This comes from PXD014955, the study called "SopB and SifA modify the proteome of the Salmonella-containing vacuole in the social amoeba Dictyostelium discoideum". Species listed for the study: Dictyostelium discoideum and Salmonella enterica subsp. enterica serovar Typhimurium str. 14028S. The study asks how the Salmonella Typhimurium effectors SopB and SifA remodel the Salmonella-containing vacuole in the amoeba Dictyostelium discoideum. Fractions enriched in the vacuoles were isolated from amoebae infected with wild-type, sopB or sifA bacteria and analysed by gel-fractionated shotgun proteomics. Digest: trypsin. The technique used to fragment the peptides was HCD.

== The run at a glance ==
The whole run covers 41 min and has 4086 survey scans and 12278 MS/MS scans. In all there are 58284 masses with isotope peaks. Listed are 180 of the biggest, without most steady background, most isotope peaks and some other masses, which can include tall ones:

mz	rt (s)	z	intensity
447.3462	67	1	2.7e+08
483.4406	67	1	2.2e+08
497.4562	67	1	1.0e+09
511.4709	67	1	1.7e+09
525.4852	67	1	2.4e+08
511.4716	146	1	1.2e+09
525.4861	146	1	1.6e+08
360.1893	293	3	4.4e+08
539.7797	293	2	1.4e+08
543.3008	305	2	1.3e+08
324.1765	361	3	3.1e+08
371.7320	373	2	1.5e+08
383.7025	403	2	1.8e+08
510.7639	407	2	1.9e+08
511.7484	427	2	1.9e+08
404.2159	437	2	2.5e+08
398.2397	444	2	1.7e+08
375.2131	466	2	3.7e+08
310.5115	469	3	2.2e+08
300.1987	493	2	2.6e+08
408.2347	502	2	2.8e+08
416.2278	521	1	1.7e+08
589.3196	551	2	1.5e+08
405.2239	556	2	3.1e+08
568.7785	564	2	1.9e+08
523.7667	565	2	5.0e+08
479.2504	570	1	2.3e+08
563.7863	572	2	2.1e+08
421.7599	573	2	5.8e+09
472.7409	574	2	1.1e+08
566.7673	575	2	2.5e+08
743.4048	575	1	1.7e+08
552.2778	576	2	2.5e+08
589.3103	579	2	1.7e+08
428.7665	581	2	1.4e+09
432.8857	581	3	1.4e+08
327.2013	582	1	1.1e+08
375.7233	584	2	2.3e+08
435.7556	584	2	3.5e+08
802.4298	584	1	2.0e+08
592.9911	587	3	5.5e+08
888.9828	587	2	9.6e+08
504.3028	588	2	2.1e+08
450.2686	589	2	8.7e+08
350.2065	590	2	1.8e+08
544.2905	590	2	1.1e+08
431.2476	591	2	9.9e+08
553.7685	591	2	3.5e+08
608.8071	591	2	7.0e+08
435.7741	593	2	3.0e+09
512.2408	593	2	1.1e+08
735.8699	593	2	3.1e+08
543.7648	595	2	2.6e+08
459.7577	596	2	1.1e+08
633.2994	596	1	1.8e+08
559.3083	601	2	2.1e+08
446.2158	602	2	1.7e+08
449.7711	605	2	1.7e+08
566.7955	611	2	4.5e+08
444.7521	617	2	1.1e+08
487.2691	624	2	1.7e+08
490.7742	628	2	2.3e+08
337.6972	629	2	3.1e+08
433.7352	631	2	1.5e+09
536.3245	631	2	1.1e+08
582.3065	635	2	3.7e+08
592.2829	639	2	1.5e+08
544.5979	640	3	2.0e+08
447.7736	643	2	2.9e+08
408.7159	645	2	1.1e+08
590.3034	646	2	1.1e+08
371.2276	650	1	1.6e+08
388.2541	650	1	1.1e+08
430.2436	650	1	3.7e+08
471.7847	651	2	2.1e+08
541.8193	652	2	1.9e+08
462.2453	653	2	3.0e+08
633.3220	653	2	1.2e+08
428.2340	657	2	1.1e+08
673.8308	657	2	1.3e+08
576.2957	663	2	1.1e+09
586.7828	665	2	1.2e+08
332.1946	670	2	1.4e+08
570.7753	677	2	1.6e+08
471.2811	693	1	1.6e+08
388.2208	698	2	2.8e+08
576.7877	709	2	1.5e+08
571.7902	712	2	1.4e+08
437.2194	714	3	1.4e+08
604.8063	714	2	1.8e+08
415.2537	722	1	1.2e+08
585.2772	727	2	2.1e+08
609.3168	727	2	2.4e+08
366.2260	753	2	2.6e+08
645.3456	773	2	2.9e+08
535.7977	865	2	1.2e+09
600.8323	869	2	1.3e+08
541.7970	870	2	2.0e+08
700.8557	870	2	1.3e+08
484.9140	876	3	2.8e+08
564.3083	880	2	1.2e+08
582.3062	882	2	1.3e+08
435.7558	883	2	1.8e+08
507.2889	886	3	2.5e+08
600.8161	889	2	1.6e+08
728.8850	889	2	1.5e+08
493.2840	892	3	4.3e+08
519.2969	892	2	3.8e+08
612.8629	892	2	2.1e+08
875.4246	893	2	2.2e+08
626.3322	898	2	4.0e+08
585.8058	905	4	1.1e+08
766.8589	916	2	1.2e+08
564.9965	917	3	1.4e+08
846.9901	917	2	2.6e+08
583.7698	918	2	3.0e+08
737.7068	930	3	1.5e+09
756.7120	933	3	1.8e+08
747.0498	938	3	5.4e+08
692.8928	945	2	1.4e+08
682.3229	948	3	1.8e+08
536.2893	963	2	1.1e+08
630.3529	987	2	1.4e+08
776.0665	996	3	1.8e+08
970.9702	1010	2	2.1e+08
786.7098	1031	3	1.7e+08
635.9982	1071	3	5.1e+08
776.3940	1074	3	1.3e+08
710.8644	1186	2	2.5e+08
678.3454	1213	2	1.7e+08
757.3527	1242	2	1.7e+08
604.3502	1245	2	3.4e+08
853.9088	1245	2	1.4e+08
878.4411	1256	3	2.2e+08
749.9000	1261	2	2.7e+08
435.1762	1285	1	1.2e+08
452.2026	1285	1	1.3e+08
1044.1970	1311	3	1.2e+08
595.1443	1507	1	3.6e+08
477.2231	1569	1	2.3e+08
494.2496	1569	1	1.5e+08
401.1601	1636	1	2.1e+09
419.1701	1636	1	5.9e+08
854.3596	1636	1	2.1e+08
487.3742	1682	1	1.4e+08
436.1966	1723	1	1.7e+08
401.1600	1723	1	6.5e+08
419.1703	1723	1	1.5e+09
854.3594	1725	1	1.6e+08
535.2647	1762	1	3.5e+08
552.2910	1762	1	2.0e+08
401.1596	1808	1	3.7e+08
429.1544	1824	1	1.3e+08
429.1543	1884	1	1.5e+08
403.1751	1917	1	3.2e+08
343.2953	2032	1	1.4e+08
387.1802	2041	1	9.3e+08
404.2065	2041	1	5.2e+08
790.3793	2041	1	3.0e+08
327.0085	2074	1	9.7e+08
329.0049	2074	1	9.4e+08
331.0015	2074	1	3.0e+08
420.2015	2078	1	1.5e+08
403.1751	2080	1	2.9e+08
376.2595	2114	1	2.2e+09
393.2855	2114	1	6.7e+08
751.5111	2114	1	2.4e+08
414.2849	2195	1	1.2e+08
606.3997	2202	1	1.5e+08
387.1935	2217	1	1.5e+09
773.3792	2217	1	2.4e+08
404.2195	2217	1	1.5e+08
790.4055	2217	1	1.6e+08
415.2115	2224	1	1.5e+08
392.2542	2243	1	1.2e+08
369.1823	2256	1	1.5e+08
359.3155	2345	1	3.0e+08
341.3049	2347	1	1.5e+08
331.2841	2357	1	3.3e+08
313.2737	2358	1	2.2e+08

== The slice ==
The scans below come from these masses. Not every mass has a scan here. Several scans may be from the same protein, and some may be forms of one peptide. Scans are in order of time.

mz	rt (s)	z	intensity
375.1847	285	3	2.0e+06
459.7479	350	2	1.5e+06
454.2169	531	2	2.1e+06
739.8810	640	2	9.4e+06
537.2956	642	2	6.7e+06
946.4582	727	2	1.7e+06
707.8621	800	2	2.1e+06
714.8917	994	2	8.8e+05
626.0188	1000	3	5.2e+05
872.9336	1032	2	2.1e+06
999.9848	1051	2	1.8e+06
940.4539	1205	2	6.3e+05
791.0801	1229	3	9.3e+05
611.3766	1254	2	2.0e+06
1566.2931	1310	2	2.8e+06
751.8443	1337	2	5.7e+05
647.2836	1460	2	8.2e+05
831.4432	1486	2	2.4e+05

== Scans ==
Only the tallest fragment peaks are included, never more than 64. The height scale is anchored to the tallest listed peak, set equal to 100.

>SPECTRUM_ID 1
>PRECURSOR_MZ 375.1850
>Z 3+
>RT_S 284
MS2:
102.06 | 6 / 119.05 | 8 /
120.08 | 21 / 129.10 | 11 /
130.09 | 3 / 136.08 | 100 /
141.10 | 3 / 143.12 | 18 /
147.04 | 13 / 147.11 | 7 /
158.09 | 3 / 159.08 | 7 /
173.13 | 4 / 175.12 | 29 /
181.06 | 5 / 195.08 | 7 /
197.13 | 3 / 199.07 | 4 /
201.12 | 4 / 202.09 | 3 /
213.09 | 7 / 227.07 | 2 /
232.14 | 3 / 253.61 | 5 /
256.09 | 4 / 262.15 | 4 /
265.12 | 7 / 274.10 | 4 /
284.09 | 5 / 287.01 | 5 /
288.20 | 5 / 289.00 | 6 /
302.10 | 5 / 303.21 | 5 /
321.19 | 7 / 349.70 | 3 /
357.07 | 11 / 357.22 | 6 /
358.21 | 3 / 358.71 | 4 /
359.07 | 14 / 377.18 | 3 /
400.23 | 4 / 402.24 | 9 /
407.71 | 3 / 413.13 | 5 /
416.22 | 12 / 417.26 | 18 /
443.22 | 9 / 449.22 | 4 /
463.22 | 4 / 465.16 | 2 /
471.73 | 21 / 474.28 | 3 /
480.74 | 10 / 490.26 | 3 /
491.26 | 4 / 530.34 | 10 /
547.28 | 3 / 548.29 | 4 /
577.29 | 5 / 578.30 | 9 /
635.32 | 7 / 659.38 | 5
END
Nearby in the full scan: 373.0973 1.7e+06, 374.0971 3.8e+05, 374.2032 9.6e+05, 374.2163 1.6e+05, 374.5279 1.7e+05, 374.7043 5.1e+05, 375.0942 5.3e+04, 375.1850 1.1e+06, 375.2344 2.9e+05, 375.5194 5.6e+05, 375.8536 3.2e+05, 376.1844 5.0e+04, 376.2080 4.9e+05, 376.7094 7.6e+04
Interpretation: YED(+57.02)EINKR
Posterior probability: 0.55
Alternative assignments: YEDE(+57.02)INKR (0.15)
The doubt is over which residue is modified.
Assignments for the leading candidate:
* 102.06 = Imm-E
* 136.08 = Imm-Y
* 158.09 = y1-17
* 175.12 = y1
* 265.12 = a2
* 274.10 = int. ED(+57.02)-28
* 284.09 = int. ED(+57.02)-18
* 302.10 = int. ED(+57.02)
* 303.21 = y2
* 321.19 = y5-18^2+
* 400.23 = y3-17
* 407.71 = y6-17^2+
* 416.22 = y6^2+
* 417.26 = y3
* 465.16 = b3
* 471.73 = y7-18^2+
* 480.74 = y7^2+
* 530.34 = y4
* 659.38 = y5

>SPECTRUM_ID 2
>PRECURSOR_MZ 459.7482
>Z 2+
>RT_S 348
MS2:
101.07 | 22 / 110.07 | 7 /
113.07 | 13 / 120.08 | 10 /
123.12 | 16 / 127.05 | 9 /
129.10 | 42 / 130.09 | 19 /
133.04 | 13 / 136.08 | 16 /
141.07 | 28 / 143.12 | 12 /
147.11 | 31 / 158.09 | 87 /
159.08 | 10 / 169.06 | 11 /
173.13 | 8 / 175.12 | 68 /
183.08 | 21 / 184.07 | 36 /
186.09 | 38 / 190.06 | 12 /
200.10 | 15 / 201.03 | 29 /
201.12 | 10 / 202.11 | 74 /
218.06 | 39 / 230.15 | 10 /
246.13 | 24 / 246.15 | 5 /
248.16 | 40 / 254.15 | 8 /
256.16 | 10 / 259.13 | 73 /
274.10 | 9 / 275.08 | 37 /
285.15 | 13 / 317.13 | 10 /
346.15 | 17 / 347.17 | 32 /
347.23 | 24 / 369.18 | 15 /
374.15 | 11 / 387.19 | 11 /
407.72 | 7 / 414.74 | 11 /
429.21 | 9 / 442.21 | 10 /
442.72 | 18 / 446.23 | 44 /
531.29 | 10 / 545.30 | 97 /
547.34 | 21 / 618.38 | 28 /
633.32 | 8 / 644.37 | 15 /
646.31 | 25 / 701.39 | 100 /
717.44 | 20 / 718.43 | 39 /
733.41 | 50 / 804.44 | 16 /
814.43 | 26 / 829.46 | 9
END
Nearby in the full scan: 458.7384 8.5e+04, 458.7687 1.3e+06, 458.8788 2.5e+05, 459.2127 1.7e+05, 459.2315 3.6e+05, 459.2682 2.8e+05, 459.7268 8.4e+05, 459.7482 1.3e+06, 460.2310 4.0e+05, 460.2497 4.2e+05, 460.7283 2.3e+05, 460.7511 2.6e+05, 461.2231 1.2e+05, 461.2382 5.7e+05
Interpretation: NADASLVTK
Posterior probability: 0.98
Alternative assignments: none close
Assignments:
* 129.10 = y1-18
* 130.09 = y1-17
* 147.11 = y1
* 158.09 = a2
* 169.06 = b2-17
* 186.09 = b2
* 230.15 = y2-18
* 248.16 = y2
* 274.10 = int. DAS
* 347.23 = y3
* 387.19 = int. DASL
* 547.34 = y5
* 618.38 = y6
* 733.41 = y7
* 804.44 = y8

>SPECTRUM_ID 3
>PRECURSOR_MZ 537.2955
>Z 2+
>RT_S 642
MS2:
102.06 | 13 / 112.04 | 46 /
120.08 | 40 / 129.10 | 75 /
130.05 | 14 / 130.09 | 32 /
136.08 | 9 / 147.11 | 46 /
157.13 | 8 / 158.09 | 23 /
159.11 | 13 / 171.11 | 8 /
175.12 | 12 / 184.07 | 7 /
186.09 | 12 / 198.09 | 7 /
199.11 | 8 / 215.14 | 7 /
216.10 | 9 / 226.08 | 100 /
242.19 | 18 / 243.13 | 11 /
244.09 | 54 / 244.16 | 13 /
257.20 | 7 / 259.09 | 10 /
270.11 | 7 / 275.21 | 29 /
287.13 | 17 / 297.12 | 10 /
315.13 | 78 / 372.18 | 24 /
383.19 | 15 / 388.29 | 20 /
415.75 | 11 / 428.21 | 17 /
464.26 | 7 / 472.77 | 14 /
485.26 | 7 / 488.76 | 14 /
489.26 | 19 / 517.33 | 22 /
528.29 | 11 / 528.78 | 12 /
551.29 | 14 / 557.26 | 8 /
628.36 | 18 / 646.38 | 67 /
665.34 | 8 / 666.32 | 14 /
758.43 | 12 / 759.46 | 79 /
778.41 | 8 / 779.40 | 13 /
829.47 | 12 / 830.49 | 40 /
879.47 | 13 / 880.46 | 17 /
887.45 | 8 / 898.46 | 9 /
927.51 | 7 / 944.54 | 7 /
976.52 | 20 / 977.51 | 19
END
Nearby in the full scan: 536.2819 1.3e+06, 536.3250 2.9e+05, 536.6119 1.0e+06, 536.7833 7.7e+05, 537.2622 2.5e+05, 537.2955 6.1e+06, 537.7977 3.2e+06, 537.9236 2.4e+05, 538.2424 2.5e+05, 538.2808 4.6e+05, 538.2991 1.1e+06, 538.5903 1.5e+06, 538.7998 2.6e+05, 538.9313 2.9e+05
Interpretation: (+42.01)-SNALEELKK
Posterior probability: 0.99
Alternative assignments: none close
Assignments:
* 102.06 = a1
* 129.10 = y1-18
* 130.05 = b1
* 130.09 = y1-17
* 147.11 = y1
* 158.09 = int. NA-28
* 186.09 = int. NA
* 215.14 = int. LE-28
* 216.10 = a2
* 226.08 = b2-18
* 242.19 = int. LK
* 243.13 = int. LE
* 244.09 = b2
* 257.20 = y2-18
* 259.09 = int. EE
* 275.21 = y2
* 287.13 = a3
* 297.12 = b3-18
* 315.13 = b3
* 372.18 = int. LEE
* 388.29 = y3
* 415.75 = y7^2+
* 428.21 = b4
* 464.26 = y8-17^2+
* 472.77 = y8^2+
* 485.26 = int. LEEL
* 517.33 = y4
* 528.29 = precursor-18^2+
* 528.78 = precursor-17^2+
* 557.26 = b5
* 628.36 = y5-18
* 646.38 = y5
* 759.46 = y6
* 830.49 = y7
* 927.51 = y8-17
* 944.54 = y8

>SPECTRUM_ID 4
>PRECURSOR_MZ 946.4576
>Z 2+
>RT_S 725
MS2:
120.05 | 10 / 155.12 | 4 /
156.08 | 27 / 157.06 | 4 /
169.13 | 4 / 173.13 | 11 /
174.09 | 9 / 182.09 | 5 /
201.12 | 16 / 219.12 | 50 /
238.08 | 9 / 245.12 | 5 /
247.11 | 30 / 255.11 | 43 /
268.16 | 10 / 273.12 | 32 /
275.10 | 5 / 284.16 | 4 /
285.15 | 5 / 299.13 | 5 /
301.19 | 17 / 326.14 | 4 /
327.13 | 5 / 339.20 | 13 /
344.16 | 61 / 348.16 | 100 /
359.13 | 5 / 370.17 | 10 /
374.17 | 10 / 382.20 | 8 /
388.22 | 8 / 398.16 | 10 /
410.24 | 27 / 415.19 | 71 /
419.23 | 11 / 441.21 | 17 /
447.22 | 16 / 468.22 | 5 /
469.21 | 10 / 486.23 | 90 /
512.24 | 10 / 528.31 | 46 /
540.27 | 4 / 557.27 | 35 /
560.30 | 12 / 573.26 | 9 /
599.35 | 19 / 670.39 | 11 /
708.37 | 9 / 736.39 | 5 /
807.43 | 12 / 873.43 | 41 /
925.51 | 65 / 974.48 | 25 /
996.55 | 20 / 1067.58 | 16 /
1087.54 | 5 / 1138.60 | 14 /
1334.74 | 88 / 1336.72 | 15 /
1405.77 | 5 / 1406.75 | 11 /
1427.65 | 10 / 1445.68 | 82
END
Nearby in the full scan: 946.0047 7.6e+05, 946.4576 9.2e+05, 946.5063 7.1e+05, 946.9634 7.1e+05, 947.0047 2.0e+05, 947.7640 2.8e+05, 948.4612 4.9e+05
Interpretation: no peptide assigned

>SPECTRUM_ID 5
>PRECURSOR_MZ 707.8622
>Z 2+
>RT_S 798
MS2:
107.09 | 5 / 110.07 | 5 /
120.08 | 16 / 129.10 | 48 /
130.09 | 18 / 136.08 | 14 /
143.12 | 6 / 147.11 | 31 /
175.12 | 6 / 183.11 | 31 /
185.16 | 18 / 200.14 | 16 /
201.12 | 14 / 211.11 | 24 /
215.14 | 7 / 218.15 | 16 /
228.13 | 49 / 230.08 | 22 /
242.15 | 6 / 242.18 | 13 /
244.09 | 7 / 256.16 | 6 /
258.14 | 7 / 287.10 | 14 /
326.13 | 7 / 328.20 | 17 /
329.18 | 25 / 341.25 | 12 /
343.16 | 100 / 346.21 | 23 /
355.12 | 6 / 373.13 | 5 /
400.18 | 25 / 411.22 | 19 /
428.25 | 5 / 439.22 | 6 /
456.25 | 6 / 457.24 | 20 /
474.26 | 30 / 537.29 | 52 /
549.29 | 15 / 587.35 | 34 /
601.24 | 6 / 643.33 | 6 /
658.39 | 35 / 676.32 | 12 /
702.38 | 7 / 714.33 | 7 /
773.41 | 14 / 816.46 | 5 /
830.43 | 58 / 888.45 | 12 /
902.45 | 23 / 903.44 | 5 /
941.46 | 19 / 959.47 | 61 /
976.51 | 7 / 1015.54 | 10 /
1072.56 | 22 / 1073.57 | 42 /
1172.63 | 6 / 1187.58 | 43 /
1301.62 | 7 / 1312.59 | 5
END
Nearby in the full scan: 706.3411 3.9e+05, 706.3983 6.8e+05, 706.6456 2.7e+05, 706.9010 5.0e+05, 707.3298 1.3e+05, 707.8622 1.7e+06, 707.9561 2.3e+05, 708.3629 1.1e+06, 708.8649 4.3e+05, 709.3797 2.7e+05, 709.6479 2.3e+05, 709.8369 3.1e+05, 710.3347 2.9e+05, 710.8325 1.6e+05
Interpretation: LNDLED(+57.02)ALQQAK
Posterior probability: 0.60
Alternative assignments: LNDLE(+57.02)DALQQAK (0.15)
The doubt is over which residue is modified.
Assignments for the leading candidate:
* 129.10 = y1-18
* 130.09 = y1-17
* 147.11 = y1
* 200.14 = a2
* 201.12 = y2-17
* 211.11 = b2-17
* 218.15 = y2
* 228.13 = b2
* 230.08 = int. ND
* 242.15 = int. LQ
* 244.09 = int. D(+57.02)A
* 326.13 = b3-17
* 328.20 = y3-18
* 329.18 = y3-17
* 343.16 = b3
* 346.21 = y3
* 355.12 = int. ED(+57.02)A-18
* 373.13 = int. ED(+57.02)A
* 439.22 = b4-17
* 456.25 = y4-18
* 457.24 = y4-17
* 474.26 = y4
* 587.35 = y5
* 658.39 = y6
* 830.43 = y7
* 941.46 = b8
* 959.47 = y8
* 1072.56 = y9
* 1187.58 = y10
* 1301.62 = y11

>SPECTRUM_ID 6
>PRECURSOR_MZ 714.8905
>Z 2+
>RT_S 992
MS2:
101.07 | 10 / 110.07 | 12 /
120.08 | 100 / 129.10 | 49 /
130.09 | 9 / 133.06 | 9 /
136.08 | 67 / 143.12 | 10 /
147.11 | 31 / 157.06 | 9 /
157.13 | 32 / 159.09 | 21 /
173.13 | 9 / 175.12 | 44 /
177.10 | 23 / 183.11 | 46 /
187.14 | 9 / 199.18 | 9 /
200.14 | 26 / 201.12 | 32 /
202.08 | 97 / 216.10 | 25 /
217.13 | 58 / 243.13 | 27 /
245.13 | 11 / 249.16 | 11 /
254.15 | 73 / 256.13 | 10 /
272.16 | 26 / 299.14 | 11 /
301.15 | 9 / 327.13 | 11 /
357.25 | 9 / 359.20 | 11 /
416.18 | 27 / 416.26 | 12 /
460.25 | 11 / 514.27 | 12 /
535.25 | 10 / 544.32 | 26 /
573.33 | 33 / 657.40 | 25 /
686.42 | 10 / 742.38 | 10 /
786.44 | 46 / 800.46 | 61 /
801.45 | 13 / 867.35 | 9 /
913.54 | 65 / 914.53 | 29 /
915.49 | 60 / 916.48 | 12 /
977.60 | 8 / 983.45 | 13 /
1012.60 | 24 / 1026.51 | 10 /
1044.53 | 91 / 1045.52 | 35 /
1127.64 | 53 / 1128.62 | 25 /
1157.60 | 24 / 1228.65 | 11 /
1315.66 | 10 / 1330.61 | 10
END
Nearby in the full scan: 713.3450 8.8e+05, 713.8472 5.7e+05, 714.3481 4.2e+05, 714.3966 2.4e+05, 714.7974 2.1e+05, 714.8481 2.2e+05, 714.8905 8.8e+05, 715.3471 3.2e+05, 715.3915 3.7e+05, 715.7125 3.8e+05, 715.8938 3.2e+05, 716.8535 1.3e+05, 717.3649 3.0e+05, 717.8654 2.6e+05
Interpretation: SNVDVINIITSPR at M+1
Posterior probability: 0.90
Alternative assignments: none close
Assignments:
* 175.12 = y1
* 202.08 = b2
* 301.15 = b3
* 359.20 = y3
* 416.18 = b4
* 460.25 = y4
* 573.33 = y5
* 686.42 = y6
* 742.38 = b7
* 800.46 = y7
* 913.54 = y8
* 1012.60 = y9
* 1127.64 = y10

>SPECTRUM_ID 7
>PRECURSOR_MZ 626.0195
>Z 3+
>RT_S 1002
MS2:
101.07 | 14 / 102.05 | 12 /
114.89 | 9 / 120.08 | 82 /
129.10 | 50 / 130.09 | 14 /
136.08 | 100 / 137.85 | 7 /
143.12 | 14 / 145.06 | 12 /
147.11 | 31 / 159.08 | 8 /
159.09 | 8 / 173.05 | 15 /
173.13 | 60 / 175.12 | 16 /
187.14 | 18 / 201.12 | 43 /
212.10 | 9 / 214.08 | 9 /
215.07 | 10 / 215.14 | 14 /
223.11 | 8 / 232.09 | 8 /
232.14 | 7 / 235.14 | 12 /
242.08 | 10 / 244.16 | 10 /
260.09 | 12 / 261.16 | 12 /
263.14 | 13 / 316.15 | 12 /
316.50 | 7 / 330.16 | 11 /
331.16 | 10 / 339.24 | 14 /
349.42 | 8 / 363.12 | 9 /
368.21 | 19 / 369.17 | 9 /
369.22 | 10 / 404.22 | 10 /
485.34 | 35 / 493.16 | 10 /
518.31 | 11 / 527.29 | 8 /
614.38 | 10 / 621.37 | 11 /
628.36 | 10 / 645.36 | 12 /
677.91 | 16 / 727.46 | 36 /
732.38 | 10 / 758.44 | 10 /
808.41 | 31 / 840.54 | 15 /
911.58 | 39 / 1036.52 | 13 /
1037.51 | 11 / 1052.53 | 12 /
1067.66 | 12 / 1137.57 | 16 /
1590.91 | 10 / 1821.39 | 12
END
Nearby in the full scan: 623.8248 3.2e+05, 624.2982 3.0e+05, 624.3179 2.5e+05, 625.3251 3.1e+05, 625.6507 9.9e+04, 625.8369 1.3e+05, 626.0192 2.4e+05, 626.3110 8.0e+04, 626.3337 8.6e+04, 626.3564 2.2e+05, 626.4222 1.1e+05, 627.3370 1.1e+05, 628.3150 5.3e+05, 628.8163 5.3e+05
Interpretation: DGSYVLSSGVAIIEPIKK
Posterior probability: 0.99
Alternative assignments: none close
Assignments:
* 102.05 = Imm-E
* 129.10 = y1-18
* 130.09 = y1-17
* 136.08 = Imm-Y
* 145.06 = a2
* 147.11 = y1
* 173.05 = b2
* 232.09 = a3
* 242.08 = b3-18
* 260.09 = b3
* 331.16 = int. SSGV
* 339.24 = int. PIK
* 485.34 = y4
* 614.38 = y5
* 621.37 = y12^2+
* 677.91 = y13^2+
* 727.46 = y6
* 840.54 = y7
* 911.58 = y8
* 1067.66 = y10

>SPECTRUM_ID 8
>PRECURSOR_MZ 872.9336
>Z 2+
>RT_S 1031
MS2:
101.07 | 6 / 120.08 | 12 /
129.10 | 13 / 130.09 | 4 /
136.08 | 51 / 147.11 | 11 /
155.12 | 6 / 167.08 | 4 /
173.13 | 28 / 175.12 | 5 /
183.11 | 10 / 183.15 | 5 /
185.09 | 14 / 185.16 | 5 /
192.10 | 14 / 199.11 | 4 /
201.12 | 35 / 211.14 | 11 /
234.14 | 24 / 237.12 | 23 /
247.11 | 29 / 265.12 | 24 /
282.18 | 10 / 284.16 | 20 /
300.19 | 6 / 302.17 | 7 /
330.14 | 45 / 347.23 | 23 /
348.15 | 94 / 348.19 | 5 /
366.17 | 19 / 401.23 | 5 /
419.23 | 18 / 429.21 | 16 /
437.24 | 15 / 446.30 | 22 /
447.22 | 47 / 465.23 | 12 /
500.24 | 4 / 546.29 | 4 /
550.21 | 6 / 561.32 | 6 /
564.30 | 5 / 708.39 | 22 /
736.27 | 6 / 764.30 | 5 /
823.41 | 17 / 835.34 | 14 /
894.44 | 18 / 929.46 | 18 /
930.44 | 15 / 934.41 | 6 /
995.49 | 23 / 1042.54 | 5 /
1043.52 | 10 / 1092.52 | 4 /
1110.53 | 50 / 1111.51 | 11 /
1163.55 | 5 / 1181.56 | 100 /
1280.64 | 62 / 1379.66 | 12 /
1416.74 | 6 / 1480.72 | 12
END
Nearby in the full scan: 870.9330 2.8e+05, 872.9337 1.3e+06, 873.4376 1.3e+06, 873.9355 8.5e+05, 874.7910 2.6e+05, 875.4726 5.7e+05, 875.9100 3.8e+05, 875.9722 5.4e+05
Interpretation: YTTVVADTADFDVLSK
Posterior probability: 0.99
Alternative assignments: none close
Assignments:
* 120.08 = Imm-F
* 129.10 = y1-18
* 130.09 = y1-17
* 136.08 = Imm-Y
* 147.11 = y1
* 173.13 = int. TV-28
* 183.11 = int. TV-18
* 201.12 = int. TV
* 234.14 = y2
* 237.12 = a2
* 247.11 = b2-18
* 265.12 = b2
* 282.18 = int. TVV-18
* 284.16 = int. TTV-18
* 300.19 = int. TVV
* 302.17 = int. TTV
* 347.23 = y3
* 348.15 = b3-18
* 366.17 = b3
* 437.24 = a4
* 446.30 = y4
* 447.22 = b4-18
* 465.23 = b4
* 546.29 = b5-18
* 561.32 = y5
* 564.30 = b5
* 708.39 = y6
* 823.41 = y7
* 894.44 = y8
* 995.49 = y9
* 1092.52 = y10-18
* 1110.53 = y10
* 1163.55 = y11-18
* 1181.56 = y11
* 1280.64 = y12

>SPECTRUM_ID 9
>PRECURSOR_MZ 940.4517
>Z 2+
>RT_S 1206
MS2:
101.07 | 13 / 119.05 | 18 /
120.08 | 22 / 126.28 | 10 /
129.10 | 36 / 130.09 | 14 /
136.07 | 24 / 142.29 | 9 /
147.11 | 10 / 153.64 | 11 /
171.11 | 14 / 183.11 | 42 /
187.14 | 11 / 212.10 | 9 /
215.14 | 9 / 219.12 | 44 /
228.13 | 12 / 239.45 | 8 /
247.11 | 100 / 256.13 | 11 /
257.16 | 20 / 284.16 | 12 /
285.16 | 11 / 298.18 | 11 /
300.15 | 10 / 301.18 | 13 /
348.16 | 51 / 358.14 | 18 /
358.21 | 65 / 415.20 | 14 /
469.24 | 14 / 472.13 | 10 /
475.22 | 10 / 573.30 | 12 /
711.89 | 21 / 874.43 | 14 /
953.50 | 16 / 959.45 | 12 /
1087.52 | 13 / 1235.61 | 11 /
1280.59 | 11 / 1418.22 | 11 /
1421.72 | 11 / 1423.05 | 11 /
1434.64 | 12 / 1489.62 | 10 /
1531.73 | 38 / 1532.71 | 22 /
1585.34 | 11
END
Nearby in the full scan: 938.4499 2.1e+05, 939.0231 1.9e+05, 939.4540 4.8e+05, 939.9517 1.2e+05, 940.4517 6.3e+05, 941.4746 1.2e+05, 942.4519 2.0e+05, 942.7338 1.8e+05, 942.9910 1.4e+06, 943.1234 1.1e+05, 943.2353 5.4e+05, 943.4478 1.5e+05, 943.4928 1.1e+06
Interpretation: M(+15.99)VTPSLFQYFYQPNK at M+1
Posterior probability: 0.45
Alternative assignments: M(+15.99)VTPSLFQ(+0.98)YFYQPNK (0.05)
Deamidation and a 13C precursor both add about 1 Da.
Assignments for the leading candidate:
* 101.07 = Imm-Q
* 120.08 = Imm-F
* 129.10 = y1-18
* 130.09 = y1-17
* 136.07 = Imm-Y
* 147.11 = y1
* 183.11 = b2-64
* 212.10 = int. PN
* 219.12 = a2
* 247.11 = b2
* 284.16 = b3-64
* 298.18 = int. VTP
* 348.16 = b3
* 358.21 = y3
* 469.24 = y4-17
* 959.45 = y7
* 1087.52 = y8
* 1531.73 = y12

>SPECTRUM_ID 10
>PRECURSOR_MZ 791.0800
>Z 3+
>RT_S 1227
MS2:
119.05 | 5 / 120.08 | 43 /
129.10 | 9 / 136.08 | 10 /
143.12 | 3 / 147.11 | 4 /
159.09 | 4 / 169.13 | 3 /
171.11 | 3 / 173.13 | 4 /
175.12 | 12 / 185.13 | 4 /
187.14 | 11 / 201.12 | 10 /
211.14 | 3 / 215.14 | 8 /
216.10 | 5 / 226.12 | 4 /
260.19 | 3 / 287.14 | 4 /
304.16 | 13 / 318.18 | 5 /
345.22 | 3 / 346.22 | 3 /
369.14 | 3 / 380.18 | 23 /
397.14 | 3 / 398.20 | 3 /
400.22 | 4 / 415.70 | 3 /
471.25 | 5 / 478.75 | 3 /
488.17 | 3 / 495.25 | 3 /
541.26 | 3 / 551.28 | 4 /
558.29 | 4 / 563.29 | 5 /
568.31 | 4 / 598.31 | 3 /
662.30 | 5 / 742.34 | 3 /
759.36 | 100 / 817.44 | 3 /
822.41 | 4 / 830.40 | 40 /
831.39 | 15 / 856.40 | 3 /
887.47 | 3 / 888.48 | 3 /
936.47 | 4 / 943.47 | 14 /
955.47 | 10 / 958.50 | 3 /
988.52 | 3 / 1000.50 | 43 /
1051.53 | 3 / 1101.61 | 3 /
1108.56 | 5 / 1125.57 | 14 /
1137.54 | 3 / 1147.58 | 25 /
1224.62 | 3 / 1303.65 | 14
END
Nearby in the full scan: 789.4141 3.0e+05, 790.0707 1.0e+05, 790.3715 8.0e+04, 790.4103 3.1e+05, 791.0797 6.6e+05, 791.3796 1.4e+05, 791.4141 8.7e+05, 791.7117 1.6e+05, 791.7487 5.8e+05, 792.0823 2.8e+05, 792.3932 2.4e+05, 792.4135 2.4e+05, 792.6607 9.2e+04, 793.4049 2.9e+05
Interpretation: LANTASPSNVLGVFGLAPQTEER
Posterior probability: 0.99
Alternative assignments: none close
Assignments:
* 120.08 = Imm-F
* 143.12 = int. LG-28
* 171.11 = int. LG
* 175.12 = y1
* 185.13 = b2
* 216.10 = int. NT
* 226.12 = int. PQ
* 287.14 = y2-17
* 304.16 = y2
* 318.18 = int. FGL
* 380.18 = y6^2+
* 398.20 = int. PSNV
* 400.22 = b4
* 415.70 = y7^2+
* 471.25 = b5
* 541.26 = b6-17
* 558.29 = b6
* 568.31 = int. PSNVLG
* 662.30 = y5
* 742.34 = y6-17
* 759.36 = y6
* 830.40 = y7
* 856.40 = b9
* 943.47 = y8
* 955.47 = b10
* 1000.50 = y9
* 1051.53 = b11-17
* 1108.56 = b12-17
* 1147.58 = y10
* 1303.65 = y12

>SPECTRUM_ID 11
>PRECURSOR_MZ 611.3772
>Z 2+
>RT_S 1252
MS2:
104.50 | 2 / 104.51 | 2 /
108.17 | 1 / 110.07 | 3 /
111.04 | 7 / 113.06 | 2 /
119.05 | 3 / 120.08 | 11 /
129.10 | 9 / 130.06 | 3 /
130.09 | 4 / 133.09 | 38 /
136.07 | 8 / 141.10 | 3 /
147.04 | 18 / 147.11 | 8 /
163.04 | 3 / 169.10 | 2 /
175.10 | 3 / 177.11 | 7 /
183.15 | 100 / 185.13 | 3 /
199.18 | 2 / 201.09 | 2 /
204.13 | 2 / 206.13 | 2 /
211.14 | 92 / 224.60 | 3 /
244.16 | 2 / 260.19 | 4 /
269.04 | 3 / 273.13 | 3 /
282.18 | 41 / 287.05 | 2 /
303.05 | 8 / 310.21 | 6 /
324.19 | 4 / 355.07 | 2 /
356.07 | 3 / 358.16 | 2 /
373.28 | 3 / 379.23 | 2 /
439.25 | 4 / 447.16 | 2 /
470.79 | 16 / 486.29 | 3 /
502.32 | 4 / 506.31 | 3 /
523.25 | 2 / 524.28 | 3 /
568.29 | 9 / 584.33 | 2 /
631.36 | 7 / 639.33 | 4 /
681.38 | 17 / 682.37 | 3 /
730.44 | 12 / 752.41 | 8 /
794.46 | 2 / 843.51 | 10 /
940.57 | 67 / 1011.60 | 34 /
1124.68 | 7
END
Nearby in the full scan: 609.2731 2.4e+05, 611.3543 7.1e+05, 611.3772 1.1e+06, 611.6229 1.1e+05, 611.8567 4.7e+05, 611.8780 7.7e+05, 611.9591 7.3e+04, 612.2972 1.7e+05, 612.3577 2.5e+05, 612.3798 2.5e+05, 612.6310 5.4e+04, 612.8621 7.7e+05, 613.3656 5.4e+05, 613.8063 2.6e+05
Interpretation: PLAPIVEELLK
Posterior probability: 0.99
Alternative assignments: none close
Assignments:
* 129.10 = y1-18
* 130.09 = y1-17
* 141.10 = int. AP-28
* 147.11 = y1
* 169.10 = int. AP
* 183.15 = a2
* 185.13 = int. LA
* 211.14 = b2
* 260.19 = y2
* 282.18 = b3
* 310.21 = int. PIV
* 358.16 = int. VEE
* 373.28 = y3
* 379.23 = b4
* 439.25 = int. PIVE
* 470.79 = y8^2+
* 502.32 = y4
* 506.31 = y9^2+
* 568.29 = int. PIVEE
* 631.36 = y5
* 681.38 = int. PIVEEL
* 730.44 = y6
* 843.51 = y7
* 940.57 = y8
* 1011.60 = y9
* 1124.68 = y10

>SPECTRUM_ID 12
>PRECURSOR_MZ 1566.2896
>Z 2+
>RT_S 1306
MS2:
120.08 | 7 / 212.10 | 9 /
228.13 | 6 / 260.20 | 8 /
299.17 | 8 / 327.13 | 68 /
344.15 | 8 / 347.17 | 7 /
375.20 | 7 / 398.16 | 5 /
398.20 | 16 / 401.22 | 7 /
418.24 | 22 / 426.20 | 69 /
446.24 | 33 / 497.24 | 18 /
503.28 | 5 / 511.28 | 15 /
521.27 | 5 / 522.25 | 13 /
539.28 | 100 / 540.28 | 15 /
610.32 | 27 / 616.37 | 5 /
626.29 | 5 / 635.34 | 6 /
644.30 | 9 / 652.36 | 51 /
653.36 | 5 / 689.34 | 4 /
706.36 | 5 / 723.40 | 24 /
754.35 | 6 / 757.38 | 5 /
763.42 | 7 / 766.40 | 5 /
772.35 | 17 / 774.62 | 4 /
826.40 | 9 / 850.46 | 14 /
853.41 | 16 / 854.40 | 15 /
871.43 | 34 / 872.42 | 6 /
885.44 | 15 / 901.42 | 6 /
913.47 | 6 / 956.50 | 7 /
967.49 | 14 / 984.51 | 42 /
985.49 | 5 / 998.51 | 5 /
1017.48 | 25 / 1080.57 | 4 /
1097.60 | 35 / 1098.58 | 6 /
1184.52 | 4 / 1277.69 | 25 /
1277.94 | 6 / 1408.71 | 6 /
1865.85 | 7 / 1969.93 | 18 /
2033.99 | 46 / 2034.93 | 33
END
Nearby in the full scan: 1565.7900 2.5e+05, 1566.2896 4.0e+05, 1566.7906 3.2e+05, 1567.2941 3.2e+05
Interpretation: unassigned

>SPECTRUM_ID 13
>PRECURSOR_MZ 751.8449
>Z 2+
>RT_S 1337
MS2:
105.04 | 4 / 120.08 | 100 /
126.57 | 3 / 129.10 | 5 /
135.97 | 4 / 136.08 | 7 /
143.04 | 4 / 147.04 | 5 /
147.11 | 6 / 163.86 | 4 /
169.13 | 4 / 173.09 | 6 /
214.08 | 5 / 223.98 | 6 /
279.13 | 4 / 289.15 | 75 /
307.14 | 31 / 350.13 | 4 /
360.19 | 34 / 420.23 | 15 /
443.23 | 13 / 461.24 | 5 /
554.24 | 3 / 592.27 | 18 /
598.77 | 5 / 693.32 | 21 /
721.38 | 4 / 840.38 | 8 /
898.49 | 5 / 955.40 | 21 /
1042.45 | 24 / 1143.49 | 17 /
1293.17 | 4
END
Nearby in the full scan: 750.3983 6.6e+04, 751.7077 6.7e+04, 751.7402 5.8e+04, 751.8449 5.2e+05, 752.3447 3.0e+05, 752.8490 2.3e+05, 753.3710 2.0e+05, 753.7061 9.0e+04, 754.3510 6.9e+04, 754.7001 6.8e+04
Interpretation: (+27.99)-LFATSDFTGDLC(+57.02)K
Posterior probability: 0.85
Alternative assignments: none close
Assignments:
* 120.08 = Imm-F
* 129.10 = y1-18
* 147.11 = y1
* 173.09 = int. AT
* 289.15 = b2
* 307.14 = y2
* 350.13 = int. SDF
* 360.19 = b3
* 420.23 = y3
* 443.23 = b4-18
* 461.24 = b4
* 592.27 = y5
* 598.77 = y11-18^2+
* 693.32 = y6
* 840.38 = y7
* 955.40 = y8
* 1042.45 = y9
* 1143.49 = y10

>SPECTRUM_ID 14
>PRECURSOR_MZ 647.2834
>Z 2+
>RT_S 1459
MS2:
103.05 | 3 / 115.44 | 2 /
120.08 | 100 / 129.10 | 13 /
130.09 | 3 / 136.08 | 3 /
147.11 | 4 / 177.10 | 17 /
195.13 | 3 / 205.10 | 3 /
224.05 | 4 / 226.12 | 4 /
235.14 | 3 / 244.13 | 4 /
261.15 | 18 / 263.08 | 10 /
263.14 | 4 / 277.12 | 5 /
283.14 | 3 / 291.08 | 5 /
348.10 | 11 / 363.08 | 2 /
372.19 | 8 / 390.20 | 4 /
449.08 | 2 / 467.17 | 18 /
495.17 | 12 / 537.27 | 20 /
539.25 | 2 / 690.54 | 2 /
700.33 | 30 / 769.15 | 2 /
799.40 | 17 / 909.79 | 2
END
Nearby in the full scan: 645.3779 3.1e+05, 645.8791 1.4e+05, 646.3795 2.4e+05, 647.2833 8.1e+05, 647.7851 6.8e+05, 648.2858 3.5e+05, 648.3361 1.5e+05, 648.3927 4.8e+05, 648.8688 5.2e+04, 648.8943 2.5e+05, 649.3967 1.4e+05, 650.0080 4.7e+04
Interpretation: C(+39.99)FGFVYFENK
Posterior probability: 0.75
Alternative assignments: none close
Assignments:
* 120.08 = Imm-F
* 129.10 = y1-18
* 130.09 = y1-17
* 136.08 = Imm-Y
* 147.11 = y1
* 177.10 = int. FG-28
* 205.10 = int. FG
* 235.14 = int. VY-28
* 244.13 = y2-17
* 261.15 = y2
* 263.08 = a2
* 263.14 = int. VY
* 277.12 = int. FE
* 291.08 = b2
* 348.10 = b3
* 372.19 = y3-18
* 390.20 = y3
* 467.17 = a4
* 495.17 = b4
* 537.27 = y4
* 539.25 = int. VYFE
* 700.33 = y5
* 799.40 = y6

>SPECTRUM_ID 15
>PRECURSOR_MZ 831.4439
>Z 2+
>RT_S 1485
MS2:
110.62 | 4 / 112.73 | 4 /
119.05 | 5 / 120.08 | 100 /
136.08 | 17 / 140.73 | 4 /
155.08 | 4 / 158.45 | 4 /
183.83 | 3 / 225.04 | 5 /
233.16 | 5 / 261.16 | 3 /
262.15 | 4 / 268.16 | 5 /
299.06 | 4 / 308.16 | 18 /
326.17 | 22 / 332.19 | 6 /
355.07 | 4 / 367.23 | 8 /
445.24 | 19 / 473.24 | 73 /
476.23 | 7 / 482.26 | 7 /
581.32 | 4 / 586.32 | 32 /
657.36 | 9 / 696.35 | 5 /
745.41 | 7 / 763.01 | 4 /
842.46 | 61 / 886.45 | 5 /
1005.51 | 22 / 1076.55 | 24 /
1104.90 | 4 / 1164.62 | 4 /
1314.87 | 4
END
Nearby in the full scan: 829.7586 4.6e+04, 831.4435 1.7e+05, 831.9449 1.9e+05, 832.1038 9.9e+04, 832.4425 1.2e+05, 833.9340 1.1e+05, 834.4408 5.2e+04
Interpretation: (-17.03)-QTIFLAYPGIVDVDK
Posterior probability: 0.95
Alternative assignments: none close
Assignments:
* 120.08 = Imm-F
* 136.08 = Imm-Y
* 155.08 = int. PG
* 233.16 = int. IF-28
* 261.16 = int. IF
* 268.16 = int. PGI
* 308.16 = b3-18
* 326.17 = b3
* 332.19 = int. FLA
* 367.23 = int. PGIV
* 445.24 = a4
* 473.24 = b4
* 476.23 = y4
* 482.26 = int. PGIVD
* 581.32 = int. PGIVDV
* 586.32 = b5
* 657.36 = b6
* 745.41 = y7
* 842.46 = y8
* 1076.55 = y10

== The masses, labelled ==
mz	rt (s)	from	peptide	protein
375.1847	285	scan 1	YED(+57.02)EINKR (uncertain)	KRT1 of Homo sapiens (or a close relative), a contaminant, if the peptide is right
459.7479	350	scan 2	NADASLVTK	tal
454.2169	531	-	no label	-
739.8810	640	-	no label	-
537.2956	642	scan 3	(+42.01)-SNALEELKK	tal
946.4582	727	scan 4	no label	-
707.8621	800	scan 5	LNDLED(+57.02)ALQQAK (uncertain)	KRT1 of Homo sapiens (or a close relative), a contaminant, if the peptide is right
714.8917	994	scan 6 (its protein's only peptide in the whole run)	SNVDVINIITSPR at M+1	sort1 (rests on one peptide)
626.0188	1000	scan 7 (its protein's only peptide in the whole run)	DGSYVLSSGVAIIEPIKK	mfeB (rests on one peptide)
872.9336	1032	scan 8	YTTVVADTADFDVLSK	tal
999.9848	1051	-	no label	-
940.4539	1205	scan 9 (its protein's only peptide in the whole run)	M(+15.99)VTPSLFQYFYQPNK at M+1 (only a guess)	psiI, if the peptide is right (rests on one peptide)
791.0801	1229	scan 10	LANTASPSNVLGVFGLAPQTEER	tra2
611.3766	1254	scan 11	PLAPIVEELLK	mvpB
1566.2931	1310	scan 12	no label	-
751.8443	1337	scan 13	(+27.99)-LFATSDFTGDLC(+57.02)K	mvpB
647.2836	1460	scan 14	C(+39.99)FGFVYFENK (uncertain)	tra2, if the peptide is right
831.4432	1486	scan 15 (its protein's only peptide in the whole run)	(-17.03)-QTIFLAYPGIVDVDK	psmC3 (rests on one peptide)

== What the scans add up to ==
- Scans 2, 3 and 8: 3 peptides of Probable transaldolase (tal, Q54UP4). These scans cover residues 2-26 and 255-263 of its 321 residues.
- Scans 11 and 13: 2 peptides of Major vault protein beta (mvpB, P54659). These scans cover residues 427-437 and 558-570 of its 846 residues.